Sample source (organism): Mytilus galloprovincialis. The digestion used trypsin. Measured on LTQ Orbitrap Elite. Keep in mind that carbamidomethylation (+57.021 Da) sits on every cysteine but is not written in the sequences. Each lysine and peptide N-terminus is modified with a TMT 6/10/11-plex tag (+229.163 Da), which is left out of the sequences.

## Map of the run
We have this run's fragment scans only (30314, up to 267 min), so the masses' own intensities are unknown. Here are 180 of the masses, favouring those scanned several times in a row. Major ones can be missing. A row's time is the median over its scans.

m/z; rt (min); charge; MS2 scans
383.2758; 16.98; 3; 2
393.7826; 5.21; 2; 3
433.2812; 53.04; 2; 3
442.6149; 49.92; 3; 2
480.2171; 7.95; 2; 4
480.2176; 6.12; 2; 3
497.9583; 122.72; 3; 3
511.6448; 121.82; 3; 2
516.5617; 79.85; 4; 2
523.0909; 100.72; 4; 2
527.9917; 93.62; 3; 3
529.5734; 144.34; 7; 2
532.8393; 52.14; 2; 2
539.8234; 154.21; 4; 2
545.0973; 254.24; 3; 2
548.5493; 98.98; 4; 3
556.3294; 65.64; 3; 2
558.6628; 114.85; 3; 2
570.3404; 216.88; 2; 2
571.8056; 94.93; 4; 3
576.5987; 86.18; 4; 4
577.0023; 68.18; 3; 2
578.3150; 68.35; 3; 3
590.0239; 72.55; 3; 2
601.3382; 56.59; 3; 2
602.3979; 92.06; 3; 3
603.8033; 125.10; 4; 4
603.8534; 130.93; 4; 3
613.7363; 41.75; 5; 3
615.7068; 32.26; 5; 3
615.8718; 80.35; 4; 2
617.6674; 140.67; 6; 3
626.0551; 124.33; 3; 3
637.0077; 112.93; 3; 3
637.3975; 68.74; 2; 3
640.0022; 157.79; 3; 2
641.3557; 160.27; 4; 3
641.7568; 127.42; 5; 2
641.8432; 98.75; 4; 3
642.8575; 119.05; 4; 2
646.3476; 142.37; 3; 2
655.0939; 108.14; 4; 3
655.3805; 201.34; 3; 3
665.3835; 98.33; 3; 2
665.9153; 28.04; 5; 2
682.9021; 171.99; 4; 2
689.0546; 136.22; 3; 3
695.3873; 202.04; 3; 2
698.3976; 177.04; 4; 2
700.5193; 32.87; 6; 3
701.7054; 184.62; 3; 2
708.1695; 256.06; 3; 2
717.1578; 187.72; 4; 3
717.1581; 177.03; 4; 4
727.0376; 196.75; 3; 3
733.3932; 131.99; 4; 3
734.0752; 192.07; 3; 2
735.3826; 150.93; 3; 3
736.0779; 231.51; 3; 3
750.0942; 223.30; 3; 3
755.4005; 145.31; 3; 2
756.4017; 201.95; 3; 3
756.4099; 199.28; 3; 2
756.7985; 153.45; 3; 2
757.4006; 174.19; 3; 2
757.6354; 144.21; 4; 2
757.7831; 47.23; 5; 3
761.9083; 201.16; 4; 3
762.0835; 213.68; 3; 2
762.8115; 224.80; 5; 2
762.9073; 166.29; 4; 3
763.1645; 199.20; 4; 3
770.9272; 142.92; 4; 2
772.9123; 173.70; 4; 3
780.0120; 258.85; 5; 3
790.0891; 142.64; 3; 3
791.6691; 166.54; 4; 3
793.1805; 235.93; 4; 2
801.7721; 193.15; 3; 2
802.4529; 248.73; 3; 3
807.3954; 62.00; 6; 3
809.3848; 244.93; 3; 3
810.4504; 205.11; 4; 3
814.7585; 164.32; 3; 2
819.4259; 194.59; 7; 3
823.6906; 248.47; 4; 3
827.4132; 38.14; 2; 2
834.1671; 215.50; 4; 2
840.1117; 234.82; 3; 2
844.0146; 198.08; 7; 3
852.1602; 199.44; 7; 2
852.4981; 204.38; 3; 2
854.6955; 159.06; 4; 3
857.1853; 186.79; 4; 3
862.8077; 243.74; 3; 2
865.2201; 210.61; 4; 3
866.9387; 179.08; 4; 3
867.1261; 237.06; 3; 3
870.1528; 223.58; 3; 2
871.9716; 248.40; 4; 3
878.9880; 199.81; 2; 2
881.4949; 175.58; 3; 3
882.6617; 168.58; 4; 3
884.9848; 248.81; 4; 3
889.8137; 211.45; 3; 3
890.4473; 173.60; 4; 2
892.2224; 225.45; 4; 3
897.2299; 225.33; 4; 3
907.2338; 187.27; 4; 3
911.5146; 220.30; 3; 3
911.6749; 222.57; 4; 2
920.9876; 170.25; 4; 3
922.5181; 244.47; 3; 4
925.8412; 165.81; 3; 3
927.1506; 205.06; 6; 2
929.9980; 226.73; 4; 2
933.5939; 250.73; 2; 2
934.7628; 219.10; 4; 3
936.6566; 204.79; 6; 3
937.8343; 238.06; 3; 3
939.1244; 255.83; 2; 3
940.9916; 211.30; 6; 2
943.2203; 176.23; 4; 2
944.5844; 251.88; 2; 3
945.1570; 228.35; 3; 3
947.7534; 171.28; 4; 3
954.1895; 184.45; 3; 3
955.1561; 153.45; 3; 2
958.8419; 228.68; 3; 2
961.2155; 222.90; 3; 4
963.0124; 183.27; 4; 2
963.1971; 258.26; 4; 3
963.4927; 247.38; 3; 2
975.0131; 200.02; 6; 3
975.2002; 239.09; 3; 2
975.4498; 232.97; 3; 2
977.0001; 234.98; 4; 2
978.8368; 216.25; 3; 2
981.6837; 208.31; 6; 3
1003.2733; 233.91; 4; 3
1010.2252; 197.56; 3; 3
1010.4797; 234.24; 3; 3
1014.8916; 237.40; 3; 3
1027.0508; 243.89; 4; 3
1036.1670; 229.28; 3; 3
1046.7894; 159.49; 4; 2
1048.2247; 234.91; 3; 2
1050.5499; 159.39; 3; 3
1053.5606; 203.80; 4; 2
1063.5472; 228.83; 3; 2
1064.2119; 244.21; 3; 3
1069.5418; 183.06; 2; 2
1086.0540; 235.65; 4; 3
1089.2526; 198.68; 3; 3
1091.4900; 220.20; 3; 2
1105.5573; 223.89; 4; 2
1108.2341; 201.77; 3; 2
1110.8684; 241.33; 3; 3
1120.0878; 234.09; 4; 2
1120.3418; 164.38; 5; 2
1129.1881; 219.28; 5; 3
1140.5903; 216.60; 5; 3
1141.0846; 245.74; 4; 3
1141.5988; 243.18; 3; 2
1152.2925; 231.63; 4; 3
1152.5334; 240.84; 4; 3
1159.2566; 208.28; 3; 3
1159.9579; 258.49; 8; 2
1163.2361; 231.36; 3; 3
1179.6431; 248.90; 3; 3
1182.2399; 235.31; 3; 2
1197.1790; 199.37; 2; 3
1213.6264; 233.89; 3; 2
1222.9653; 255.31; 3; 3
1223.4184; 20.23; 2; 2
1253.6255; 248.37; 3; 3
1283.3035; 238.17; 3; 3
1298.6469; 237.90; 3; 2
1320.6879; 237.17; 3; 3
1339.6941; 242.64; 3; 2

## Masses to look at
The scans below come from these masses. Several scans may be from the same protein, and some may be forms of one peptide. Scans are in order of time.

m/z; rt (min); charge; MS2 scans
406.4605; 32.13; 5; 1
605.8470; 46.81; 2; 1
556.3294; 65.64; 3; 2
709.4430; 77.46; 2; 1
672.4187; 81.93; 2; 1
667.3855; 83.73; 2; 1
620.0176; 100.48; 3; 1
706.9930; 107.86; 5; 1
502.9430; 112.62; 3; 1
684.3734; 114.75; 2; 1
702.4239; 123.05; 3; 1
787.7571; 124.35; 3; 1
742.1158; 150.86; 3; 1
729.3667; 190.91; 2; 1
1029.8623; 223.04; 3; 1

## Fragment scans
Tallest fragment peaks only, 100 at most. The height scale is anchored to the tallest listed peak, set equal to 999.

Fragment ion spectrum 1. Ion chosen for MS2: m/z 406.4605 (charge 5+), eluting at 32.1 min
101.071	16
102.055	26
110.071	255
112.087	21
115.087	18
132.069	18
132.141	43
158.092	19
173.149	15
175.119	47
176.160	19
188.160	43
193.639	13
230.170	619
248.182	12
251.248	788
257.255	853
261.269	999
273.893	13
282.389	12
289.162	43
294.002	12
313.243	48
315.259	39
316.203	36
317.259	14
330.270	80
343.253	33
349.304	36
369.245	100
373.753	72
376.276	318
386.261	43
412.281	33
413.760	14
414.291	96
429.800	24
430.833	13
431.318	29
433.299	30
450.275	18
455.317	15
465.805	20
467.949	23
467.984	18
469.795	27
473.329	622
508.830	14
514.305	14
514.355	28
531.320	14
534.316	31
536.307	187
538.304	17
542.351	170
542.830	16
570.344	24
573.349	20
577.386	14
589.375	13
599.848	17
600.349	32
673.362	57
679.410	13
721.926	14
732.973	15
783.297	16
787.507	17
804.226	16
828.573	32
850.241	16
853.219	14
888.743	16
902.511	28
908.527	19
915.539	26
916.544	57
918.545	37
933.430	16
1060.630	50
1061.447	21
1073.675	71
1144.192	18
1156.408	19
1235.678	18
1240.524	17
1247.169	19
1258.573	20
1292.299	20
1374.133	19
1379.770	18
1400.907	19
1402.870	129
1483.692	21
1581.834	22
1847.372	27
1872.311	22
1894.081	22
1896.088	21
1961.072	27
Leading candidate: RPKDENKPK [very likely, 90%]
Source protein: High mobility group protein B1 (MGAL_10B052836, A0A8B6BX65)
Fragment assignments: y1 = 376.276 | y2 = 473.329 | y5 = 1073.675 | b1^2+ = 193.639 | b5^2+ = 542.830 | b6^2+ = 599.848 | y2-H2O = 455.317 | b3-NH3^2+ = 412.281 | b4-NH3^2+ = 469.795 | b5-NH3^2+ = 534.316 | Imm-E = 102.055 | Imm-R-NH3 = 112.087 | whole tag = 230.170

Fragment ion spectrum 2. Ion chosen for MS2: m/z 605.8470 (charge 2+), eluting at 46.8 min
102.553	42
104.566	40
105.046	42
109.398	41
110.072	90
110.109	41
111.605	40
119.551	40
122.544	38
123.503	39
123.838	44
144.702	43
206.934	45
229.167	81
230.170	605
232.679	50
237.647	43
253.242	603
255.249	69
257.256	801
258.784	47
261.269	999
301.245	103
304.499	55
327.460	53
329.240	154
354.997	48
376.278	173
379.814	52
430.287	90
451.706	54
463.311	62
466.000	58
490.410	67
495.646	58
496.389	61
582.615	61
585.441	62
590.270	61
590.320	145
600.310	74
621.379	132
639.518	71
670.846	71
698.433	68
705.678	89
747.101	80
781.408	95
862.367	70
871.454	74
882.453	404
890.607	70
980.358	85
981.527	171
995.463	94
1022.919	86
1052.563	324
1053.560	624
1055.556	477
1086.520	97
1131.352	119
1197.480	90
Leading candidate: VTCASSK [near certain, 98%]
Source protein: Vascular endothelial growth factor C/D (MGAL_10B072010, A0A8B6ETK8)
Fragment assignments: y1 = 376.278 | y2 = 463.311 | y4 = 621.379 | y5 = 781.408 | y6 = 882.453 | b1 = 329.240 | b2 = 430.287 | b3 = 590.320 | a1 = 301.245 | whole tag = 230.170

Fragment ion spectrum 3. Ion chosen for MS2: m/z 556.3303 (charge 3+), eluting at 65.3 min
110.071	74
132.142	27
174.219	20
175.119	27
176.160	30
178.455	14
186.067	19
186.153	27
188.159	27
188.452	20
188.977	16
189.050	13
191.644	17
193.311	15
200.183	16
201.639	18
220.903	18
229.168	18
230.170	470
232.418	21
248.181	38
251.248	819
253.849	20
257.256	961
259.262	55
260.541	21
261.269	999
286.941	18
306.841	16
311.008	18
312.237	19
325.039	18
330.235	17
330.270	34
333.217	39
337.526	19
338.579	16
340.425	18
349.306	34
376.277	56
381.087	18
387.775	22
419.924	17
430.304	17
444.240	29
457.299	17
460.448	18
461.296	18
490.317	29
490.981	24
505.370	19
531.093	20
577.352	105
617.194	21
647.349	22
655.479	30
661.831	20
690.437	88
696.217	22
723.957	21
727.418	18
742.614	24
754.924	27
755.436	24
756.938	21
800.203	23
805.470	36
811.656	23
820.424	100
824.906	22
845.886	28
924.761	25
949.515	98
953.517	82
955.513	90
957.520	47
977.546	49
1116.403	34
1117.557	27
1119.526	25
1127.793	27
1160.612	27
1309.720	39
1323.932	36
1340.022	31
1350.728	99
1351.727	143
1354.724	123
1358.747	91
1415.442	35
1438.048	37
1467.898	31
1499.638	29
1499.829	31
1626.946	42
Leading candidate: MKGSDISNK [very likely, 90%]
Source protein: High mobility group protein B1 (MGAL_10B052836, A0A8B6BX65)
Fragment assignments: y1 = 376.277 | y2 = 490.317 | y3 = 577.352 | y4 = 690.437 | y5 = 805.470 | y7 = 949.515 | b5 = 977.546 | a1 = 333.217 | whole tag = 230.170

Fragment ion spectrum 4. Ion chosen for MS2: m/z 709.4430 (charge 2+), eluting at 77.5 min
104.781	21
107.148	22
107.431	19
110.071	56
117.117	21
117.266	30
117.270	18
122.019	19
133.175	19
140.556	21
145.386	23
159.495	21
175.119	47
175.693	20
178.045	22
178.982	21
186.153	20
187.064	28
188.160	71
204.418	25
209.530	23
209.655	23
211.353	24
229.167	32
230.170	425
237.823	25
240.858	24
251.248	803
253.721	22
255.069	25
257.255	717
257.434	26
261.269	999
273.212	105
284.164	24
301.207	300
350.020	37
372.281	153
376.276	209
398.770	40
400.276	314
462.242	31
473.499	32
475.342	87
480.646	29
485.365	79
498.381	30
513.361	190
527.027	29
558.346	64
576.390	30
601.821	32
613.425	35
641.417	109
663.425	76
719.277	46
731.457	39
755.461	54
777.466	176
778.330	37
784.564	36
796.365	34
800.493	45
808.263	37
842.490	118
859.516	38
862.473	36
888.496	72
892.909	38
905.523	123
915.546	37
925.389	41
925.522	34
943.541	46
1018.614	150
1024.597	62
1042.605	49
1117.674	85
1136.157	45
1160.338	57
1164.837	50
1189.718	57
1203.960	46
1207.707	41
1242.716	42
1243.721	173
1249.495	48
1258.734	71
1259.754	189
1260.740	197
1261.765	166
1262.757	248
Leading candidate: AVIQNSTVK [near certain, 99%]
Source protein: A-kinase anchor protein 2 C-terminal domain-containing protein (MGAL_10B064131, A0A8B6H5M6)
Fragment assignments: y1 = 376.276 | y2 = 475.342 | y3 = 576.390 | y4 = 663.425 | y5 = 777.466 | y6 = 905.523 | y7 = 1018.614 | y8 = 1117.674 | b1 = 301.207 | b2 = 400.276 | b3 = 513.361 | b4 = 641.417 | b5 = 755.461 | b6 = 842.490 | b7 = 943.541 | b8 = 1042.605 | y6-NH3 = 888.496 | b7-H2O = 925.522 | b8-H2O = 1024.597 | a1 = 273.212 | a2 = 372.281 | a3 = 485.365 | a4 = 613.425 | a7 = 915.546 | whole tag = 230.170

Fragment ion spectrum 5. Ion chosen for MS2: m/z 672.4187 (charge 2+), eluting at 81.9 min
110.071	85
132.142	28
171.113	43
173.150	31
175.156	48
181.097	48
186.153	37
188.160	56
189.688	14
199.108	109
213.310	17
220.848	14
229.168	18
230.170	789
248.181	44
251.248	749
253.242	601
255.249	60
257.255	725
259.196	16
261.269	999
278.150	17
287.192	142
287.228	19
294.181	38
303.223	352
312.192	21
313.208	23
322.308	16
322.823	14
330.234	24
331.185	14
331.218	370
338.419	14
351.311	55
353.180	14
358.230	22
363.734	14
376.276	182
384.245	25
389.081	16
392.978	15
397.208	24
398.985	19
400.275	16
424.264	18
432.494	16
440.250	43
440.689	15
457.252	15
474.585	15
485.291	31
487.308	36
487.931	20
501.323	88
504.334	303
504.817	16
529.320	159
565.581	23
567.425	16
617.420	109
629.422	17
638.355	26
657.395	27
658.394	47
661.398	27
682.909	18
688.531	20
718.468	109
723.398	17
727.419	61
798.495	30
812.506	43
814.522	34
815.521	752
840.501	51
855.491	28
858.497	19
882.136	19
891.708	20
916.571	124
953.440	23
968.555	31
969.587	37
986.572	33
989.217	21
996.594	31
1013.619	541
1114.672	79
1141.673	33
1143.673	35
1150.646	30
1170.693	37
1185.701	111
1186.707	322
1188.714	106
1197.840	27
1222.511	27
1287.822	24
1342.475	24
Leading candidate: TPTPTIQK [near certain, 99%]
Source protein: A-kinase anchor protein 2 C-terminal domain-containing protein (MGAL_10B064131, A0A8B6H5M6)
Fragment assignments: y1 = 376.276 | y2 = 504.334 | y3 = 617.420 | y4 = 718.468 | y5 = 815.521 | y6 = 916.571 | y7 = 1013.619 | b1 = 331.218 | b3 = 529.320 | b5 = 727.419 | b6 = 840.501 | b7 = 968.555 | y2-NH3 = 487.308 | y5-NH3 = 798.495 | y7-NH3 = 996.594 | a1 = 303.223 | a2 = 400.275 | a3 = 501.323 | a6 = 812.506 | internal PTI-H2O = 294.181 | internal PTI = 312.192 | internal PTPT = 397.208 | internal PTIQ = 440.250 | internal PTPTIQ = 638.355 | whole tag = 230.170

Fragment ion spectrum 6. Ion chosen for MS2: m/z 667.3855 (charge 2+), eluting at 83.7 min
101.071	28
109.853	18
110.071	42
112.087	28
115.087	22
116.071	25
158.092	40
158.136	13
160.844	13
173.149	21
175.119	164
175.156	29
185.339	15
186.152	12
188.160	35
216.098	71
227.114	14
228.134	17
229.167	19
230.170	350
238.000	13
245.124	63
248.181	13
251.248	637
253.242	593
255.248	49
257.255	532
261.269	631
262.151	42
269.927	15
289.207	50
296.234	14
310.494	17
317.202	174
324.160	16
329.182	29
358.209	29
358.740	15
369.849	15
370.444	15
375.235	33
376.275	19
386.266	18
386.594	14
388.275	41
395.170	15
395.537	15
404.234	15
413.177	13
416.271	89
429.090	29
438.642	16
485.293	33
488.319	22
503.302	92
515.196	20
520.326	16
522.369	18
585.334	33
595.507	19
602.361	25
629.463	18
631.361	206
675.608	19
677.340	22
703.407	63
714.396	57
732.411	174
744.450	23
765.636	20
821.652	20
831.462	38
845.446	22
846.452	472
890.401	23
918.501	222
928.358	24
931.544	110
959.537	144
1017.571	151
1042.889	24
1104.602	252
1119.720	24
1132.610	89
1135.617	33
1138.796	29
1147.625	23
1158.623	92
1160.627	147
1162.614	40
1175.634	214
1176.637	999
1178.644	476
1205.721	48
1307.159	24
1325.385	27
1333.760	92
Leading candidate: SVSQTNLLSR [near certain, 99%]
Source protein: Echinoderm microtubule-associated protein-like 1/2 (MGAL_10B062815, A0A8B6GYV7)
Fragment assignments: y1 = 175.119 | y2 = 262.151 | y3 = 375.235 | y4 = 488.319 | y5 = 602.361 | y6 = 703.407 | y7 = 831.462 | y8 = 918.501 | y9 = 1017.571 | b1 = 317.202 | b2 = 416.271 | b3 = 503.302 | b4 = 631.361 | b5 = 732.411 | b6 = 846.452 | b7 = 959.537 | y1-NH3 = 158.092 | y2-NH3 = 245.124 | y3-NH3 = 358.209 | y5-NH3 = 585.334 | b3-H2O = 485.293 | b5-H2O = 714.396 | a1 = 289.207 | a2 = 388.275 | a7 = 931.544 | parent = 1333.760 | internal TNL = 329.182 | Imm-Q = 101.071 | Imm-R-NH3 = 112.087 | whole tag = 230.170

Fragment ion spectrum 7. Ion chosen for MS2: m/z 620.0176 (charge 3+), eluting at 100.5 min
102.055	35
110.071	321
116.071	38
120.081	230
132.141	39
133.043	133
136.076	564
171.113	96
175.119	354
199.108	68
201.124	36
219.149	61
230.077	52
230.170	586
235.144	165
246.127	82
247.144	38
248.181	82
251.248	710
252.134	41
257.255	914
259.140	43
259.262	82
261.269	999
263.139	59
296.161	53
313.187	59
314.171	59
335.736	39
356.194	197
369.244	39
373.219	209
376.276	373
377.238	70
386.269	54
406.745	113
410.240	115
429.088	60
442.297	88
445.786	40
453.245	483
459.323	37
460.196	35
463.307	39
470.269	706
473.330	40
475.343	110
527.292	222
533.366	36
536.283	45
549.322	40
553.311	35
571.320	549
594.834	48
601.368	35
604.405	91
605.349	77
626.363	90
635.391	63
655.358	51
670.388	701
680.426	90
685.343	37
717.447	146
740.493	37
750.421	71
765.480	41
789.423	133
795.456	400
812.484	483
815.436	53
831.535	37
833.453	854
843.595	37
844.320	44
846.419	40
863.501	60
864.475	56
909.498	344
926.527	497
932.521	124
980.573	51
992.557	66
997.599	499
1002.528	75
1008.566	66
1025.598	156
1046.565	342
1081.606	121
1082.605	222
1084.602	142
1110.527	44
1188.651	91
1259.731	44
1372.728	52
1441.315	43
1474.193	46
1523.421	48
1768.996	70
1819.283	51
Leading candidate: RTPLDNVYVTPPTR [near certain, 99%]
Source protein: Echinoderm microtubule-associated protein-like 1/2 (MGAL_10B062815, A0A8B6GYV7)
Fragment assignments: y1 = 175.119 | y3 = 373.219 | y4 = 470.269 | y5 = 571.320 | y6 = 670.388 | y7 = 833.453 | y8 = 932.521 | y9 = 1046.565 | b1 = 386.269 | b5 = 812.484 | b5^2+ = 406.745 | b6 = 926.527 | b7 = 1025.598 | b8 = 1188.651 | b8^2+ = 594.834 | y2-NH3 = 259.140 | y3-NH3 = 356.194 | y4-NH3 = 453.245 | y5-H2O = 553.311 | y7-H2O = 815.436 | b4-NH3 = 680.426 | b5-NH3 = 795.456 | b6-NH3 = 909.498 | b7-NH3 = 1008.566 | a2 = 459.323 | a7 = 997.599 | internal TP-CO = 171.113 | internal TP = 199.108 | internal VT = 201.124 | internal DN = 230.077 | internal VY-CO = 235.144 | internal VY = 263.139 | internal TPP = 296.161 | Imm-Y = 136.076 | whole tag = 230.170
Further peaks fit a co-eluting peptide: FIDTASK (2+, m/z 620.37): y1 = 376.276 | y2 = 463.307 | b3 = 605.349 | y4 = 635.391 | y5 = 750.421 | y6 = 863.501

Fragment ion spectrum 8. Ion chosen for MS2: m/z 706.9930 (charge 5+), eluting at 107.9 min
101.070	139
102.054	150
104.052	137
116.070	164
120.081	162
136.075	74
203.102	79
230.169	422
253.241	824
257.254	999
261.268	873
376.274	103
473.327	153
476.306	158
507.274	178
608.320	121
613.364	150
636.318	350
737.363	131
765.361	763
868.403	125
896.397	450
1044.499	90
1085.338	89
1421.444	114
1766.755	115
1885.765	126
Leading candidate: YNEEMQAFTGKPMKDENKPK [very likely, 90%]
Source protein: High mobility group protein B1 (MGAL_10B052836, A0A8B6BX65)
Fragment assignments: y1 = 376.274 | y2 = 473.327 | b2 = 507.274 | b3 = 636.318 | b4 = 765.361 | b5 = 896.397 | a3 = 608.320 | a4 = 737.363 | a5 = 868.403 | Imm-Q = 101.070 | Imm-E = 102.054 | Imm-M = 104.052 | Imm-F = 120.081 | Imm-Y = 136.075 | whole tag = 230.169

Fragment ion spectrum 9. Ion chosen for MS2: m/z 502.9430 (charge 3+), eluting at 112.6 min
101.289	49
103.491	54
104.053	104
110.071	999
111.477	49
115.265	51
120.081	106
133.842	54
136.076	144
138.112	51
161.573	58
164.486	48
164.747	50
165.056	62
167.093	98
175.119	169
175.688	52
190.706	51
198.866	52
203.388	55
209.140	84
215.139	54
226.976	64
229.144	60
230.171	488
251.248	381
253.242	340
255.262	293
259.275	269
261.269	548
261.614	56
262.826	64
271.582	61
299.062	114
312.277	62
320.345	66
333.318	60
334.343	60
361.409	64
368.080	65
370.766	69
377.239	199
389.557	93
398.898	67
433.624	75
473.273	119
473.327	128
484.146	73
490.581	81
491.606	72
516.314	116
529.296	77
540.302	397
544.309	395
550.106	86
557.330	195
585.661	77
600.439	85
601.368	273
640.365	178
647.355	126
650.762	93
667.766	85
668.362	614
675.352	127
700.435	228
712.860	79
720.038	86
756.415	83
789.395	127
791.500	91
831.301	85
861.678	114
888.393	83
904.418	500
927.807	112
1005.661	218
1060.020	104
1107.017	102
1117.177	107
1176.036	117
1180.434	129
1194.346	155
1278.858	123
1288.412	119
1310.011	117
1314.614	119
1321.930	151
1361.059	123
Leading candidate: WGAMNDVQK [very likely, 90%]
Source protein: High mobility group protein B1 (MGAL_10B052836, A0A8B6BX65)
Fragment assignments: b2 = 473.273 | b3 = 544.309 | b4 = 675.352 | b5 = 789.395 | b6 = 904.418 | a3 = 516.314 | a4 = 647.355 | Imm-M = 104.053 | whole tag = 230.171

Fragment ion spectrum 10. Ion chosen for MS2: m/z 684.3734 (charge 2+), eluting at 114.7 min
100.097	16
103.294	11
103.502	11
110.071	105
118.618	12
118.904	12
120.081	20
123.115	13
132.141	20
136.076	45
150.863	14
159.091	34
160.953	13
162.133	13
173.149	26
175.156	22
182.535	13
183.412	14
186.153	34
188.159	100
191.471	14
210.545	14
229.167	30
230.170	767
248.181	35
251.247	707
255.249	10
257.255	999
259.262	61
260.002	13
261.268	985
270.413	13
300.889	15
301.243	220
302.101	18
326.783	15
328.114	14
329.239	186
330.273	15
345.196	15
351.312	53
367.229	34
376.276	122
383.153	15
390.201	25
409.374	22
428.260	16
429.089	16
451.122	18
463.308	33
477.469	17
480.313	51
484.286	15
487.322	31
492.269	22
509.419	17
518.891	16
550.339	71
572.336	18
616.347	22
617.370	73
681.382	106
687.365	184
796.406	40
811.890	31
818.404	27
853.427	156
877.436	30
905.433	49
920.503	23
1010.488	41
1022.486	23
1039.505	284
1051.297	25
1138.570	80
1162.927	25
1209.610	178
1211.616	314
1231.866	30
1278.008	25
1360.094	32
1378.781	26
Leading candidate: VWGDMSSK [near certain, 99%]
Source protein: High mobility group protein B1 (MGAL_10B052836, A0A8B6BX65)
Fragment assignments: y1 = 376.276 | y2 = 463.308 | y3 = 550.339 | y4 = 681.382 | y5 = 796.406 | y6 = 853.427 | y7 = 1039.505 | b1 = 329.239 | b3 = 572.336 | b4 = 687.365 | b5 = 818.404 | b6 = 905.433 | y7-NH3 = 1022.486 | a1 = 301.243 | a2 = 487.322 | Imm-W = 159.091 | whole tag = 230.170

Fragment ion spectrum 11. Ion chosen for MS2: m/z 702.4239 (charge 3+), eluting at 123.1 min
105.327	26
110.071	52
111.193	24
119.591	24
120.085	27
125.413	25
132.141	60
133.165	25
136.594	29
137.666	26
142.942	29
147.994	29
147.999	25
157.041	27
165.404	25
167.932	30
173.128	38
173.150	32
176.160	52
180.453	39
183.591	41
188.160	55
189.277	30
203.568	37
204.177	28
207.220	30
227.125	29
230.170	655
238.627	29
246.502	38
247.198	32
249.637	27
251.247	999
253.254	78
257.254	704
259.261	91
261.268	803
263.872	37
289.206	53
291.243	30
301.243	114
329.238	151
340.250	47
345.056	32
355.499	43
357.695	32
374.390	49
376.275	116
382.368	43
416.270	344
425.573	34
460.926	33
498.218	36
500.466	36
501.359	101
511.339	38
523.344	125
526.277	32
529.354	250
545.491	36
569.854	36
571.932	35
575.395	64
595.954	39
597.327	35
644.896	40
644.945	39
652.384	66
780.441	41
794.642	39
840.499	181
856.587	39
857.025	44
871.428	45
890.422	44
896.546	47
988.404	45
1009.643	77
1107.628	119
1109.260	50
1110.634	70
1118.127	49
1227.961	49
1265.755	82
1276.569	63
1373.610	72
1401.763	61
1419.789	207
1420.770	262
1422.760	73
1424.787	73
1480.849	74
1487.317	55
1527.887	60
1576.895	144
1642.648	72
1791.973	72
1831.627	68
Leading candidate: VSLPVDGAQKEFK [near certain, 99%]
Source protein: Uncharacterized protein (MGAL_10B009236, A0A8B6CCQ9)
Fragment assignments: y1 = 376.275 | y2 = 523.344 | y3 = 652.384 | y4 = 1009.643 | y7 = 1265.755 | y10 = 1576.895 | b1 = 329.238 | b2 = 416.270 | b3 = 529.354 | b6 = 840.499 | y10-NH3^2+ = 780.441 | b3-H2O = 511.339 | a1 = 301.243 | a3 = 501.359 | whole tag = 230.170

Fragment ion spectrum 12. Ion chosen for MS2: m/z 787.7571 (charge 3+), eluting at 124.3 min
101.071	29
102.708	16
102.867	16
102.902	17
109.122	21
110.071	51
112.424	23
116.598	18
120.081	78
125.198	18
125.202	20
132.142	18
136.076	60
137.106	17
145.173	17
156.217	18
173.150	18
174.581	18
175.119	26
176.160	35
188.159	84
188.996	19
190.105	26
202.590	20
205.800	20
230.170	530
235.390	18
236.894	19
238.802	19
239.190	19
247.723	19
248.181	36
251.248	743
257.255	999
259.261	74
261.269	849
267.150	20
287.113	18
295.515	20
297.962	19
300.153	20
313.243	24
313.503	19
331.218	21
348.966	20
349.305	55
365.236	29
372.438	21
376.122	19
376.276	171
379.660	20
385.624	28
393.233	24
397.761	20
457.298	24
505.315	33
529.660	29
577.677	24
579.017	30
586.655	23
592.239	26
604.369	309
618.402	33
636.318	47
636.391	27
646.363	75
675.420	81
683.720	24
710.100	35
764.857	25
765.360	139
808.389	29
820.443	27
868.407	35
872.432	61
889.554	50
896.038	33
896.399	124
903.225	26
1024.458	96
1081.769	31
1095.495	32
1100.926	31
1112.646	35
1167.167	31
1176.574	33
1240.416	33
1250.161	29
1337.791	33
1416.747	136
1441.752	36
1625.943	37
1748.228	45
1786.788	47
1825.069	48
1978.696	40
Compared with scan 8, the neutral mass is about 1169.68 Da lighter. Recurring here: scan 8's b3, b4, b5 and y1.
Leading candidate: YNEEMQAFTGKPMK [near certain, 99%]
Source protein: High mobility group protein B1 (MGAL_10B052836, A0A8B6BX65)
Fragment assignments: y1 = 376.276 | y3 = 604.369 | y8 = 1337.791 | b1 = 393.233 | b3 = 636.318 | b4 = 765.360 | b5 = 896.399 | b6 = 1024.458 | b7 = 1095.495 | a1 = 365.236 | a5 = 868.407 | Imm-Q = 101.071 | Imm-F = 120.081 | Imm-Y = 136.076 | whole tag = 230.170

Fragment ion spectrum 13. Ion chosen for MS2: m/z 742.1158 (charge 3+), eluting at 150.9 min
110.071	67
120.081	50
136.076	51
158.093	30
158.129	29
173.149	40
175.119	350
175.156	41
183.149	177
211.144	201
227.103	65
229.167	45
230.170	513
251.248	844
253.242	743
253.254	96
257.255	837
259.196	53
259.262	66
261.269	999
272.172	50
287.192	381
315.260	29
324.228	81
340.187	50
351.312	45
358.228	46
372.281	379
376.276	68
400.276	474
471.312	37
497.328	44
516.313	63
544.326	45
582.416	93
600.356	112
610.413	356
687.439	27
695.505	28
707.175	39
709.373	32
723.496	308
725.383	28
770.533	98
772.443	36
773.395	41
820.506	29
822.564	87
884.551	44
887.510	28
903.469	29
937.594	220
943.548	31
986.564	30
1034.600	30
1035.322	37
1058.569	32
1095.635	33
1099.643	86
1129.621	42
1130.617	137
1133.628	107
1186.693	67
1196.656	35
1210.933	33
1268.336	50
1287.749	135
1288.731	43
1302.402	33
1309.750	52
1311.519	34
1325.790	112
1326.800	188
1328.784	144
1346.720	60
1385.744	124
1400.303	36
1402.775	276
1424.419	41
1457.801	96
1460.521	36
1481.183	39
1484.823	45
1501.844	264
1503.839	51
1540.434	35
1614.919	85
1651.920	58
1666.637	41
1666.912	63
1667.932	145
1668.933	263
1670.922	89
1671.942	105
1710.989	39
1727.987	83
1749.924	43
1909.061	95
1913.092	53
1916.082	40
Leading candidate: GLPLLVDTSKPEIVER [near certain, 99%]
Source protein: A-kinase anchor protein 2 C-terminal domain-containing protein (MGAL_10B064131, A0A8B6H5M6)
Fragment assignments: y1 = 175.119 | y4 = 516.313 | y8 = 1186.693 | y9 = 1287.749 | y10 = 1402.775 | y11 = 1501.844 | y12 = 1614.919 | b1 = 287.192 | b2 = 400.276 | b3 = 497.328 | b4 = 610.413 | b5 = 723.496 | b6 = 822.564 | b7 = 937.594 | y1-NH3 = 158.093 | y6-NH3 = 725.383 | y10-NH3 = 1385.744 | y11-NH3 = 1484.823 | y13-NH3 = 1710.989 | a1 = 259.196 | a2 = 372.281 | a4 = 582.416 | a5 = 695.505 | internal LPL = 324.228 | internal PEI = 340.187 | whole tag = 230.170

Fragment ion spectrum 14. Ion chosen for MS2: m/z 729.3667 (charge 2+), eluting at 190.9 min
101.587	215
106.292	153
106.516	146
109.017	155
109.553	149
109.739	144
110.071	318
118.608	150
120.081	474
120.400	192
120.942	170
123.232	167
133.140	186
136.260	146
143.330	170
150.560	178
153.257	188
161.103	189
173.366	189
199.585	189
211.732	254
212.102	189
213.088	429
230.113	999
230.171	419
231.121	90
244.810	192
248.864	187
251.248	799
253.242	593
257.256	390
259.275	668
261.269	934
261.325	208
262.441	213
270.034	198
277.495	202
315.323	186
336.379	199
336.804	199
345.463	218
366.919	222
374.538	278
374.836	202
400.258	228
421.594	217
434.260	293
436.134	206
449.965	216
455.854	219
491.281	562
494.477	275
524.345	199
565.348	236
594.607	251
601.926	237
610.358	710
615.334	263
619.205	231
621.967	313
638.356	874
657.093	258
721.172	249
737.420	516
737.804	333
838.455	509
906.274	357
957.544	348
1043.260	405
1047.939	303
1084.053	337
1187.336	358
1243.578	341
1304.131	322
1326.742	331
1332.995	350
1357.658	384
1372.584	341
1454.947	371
Leading candidate: GFGFVTFQDPN [near certain, 99%]
Source protein: RRM domain-containing protein (MGAL_10B057599, A0A8B6C968)
Fragment assignments: y2 = 230.113 | b2 = 434.260 | b3 = 491.281 | b4 = 638.356 | b5 = 737.420 | b6 = 838.455 | y2-H2O = 212.102 | y2-NH3 = 213.088 | a4 = 610.358 | Imm-F = 120.081 | whole tag = 230.171

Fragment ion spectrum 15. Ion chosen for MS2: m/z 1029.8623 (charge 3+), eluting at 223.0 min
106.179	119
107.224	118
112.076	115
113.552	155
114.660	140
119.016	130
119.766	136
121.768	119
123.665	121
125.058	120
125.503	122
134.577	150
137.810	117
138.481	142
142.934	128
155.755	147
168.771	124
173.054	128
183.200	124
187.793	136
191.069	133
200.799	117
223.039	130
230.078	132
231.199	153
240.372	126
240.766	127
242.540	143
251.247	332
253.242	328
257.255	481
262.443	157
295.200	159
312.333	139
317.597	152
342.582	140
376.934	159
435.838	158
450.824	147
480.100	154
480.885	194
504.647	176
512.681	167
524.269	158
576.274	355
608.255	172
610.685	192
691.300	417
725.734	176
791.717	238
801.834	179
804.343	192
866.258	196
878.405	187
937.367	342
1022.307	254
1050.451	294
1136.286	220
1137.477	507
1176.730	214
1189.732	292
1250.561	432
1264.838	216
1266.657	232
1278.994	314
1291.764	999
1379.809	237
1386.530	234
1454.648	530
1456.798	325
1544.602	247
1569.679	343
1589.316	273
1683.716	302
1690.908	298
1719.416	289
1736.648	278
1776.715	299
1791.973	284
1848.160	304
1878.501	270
Leading candidate: KDFTLLDINDGFLSLMDDNGETR [near certain, 99%]
Source protein: Translation initiation factor 5A (MGAL_10B070807, A0A8B6BUC5)
Fragment assignments: y5 = 576.274 | y6 = 691.300 | y8 = 937.367 | y9 = 1050.451 | y10 = 1137.477 | y11 = 1250.561 | y13 = 1454.648 | y14 = 1569.679 | y15 = 1683.716 | b6 = 1176.730 | b7 = 1291.764

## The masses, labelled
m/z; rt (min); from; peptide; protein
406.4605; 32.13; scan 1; RPKDENKPK; High mobility group protein B1 (A0A8B6BX65)
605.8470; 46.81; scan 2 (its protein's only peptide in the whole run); VTCASSK; Vascular endothelial growth factor C/D (A0A8B6ETK8) (rests on one peptide)
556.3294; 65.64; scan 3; MKGSDISNK; High mobility group protein B1 (A0A8B6BX65)
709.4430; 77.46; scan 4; AVIQNSTVK; A-kinase anchor protein 2 C-terminal domain-containing protein (A0A8B6H5M6)
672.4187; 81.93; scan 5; TPTPTIQK; A-kinase anchor protein 2 C-terminal domain-containing protein (A0A8B6H5M6)
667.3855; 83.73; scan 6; SVSQTNLLSR; Echinoderm microtubule-associated protein-like 1/2 (A0A8B6GYV7)
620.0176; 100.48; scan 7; RTPLDNVYVTPPTR; Echinoderm microtubule-associated protein-like 1/2 (A0A8B6GYV7)
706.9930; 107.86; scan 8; YNEEMQAFTGKPMKDENKPK; High mobility group protein B1 (A0A8B6BX65)
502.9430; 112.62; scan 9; WGAMNDVQK; High mobility group protein B1 (A0A8B6BX65)
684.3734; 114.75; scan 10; VWGDMSSK; High mobility group protein B1 (A0A8B6BX65)
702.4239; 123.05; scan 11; VSLPVDGAQKEFK; Uncharacterized protein (A0A8B6CCQ9)
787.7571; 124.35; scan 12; YNEEMQAFTGKPMK; High mobility group protein B1 (A0A8B6BX65)
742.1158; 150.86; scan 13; GLPLLVDTSKPEIVER; A-kinase anchor protein 2 C-terminal domain-containing protein (A0A8B6H5M6)
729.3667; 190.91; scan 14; GFGFVTFQDPN; RRM domain-containing protein (A0A8B6C968)
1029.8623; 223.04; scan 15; KDFTLLDINDGFLSLMDDNGETR; Translation initiation factor 5A (A0A8B6BUC5)

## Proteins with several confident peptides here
- Scans 1, 3, 8, 9, 10 and 12: 6 peptides of High mobility group protein B1 (MGAL_10B052836, A0A8B6BX65). These scans cover residues 9-17, 55-63, 77-96, 113-121 and 130-137 of its 206 residues.
- Scans 4, 5 and 13: 3 peptides of A-kinase anchor protein 2 C-terminal domain-containing protein (MGAL_10B064131, A0A8B6H5M6). These scans cover residues 724-732, 1072-1079 and 1133-1148 of its 1315 residues.
- Scans 6 and 7: 2 peptides of Echinoderm microtubule-associated protein-like 1/2 (MGAL_10B062815, A0A8B6GYV7). These scans cover residues 86-99 and 134-143 of its 535 residues.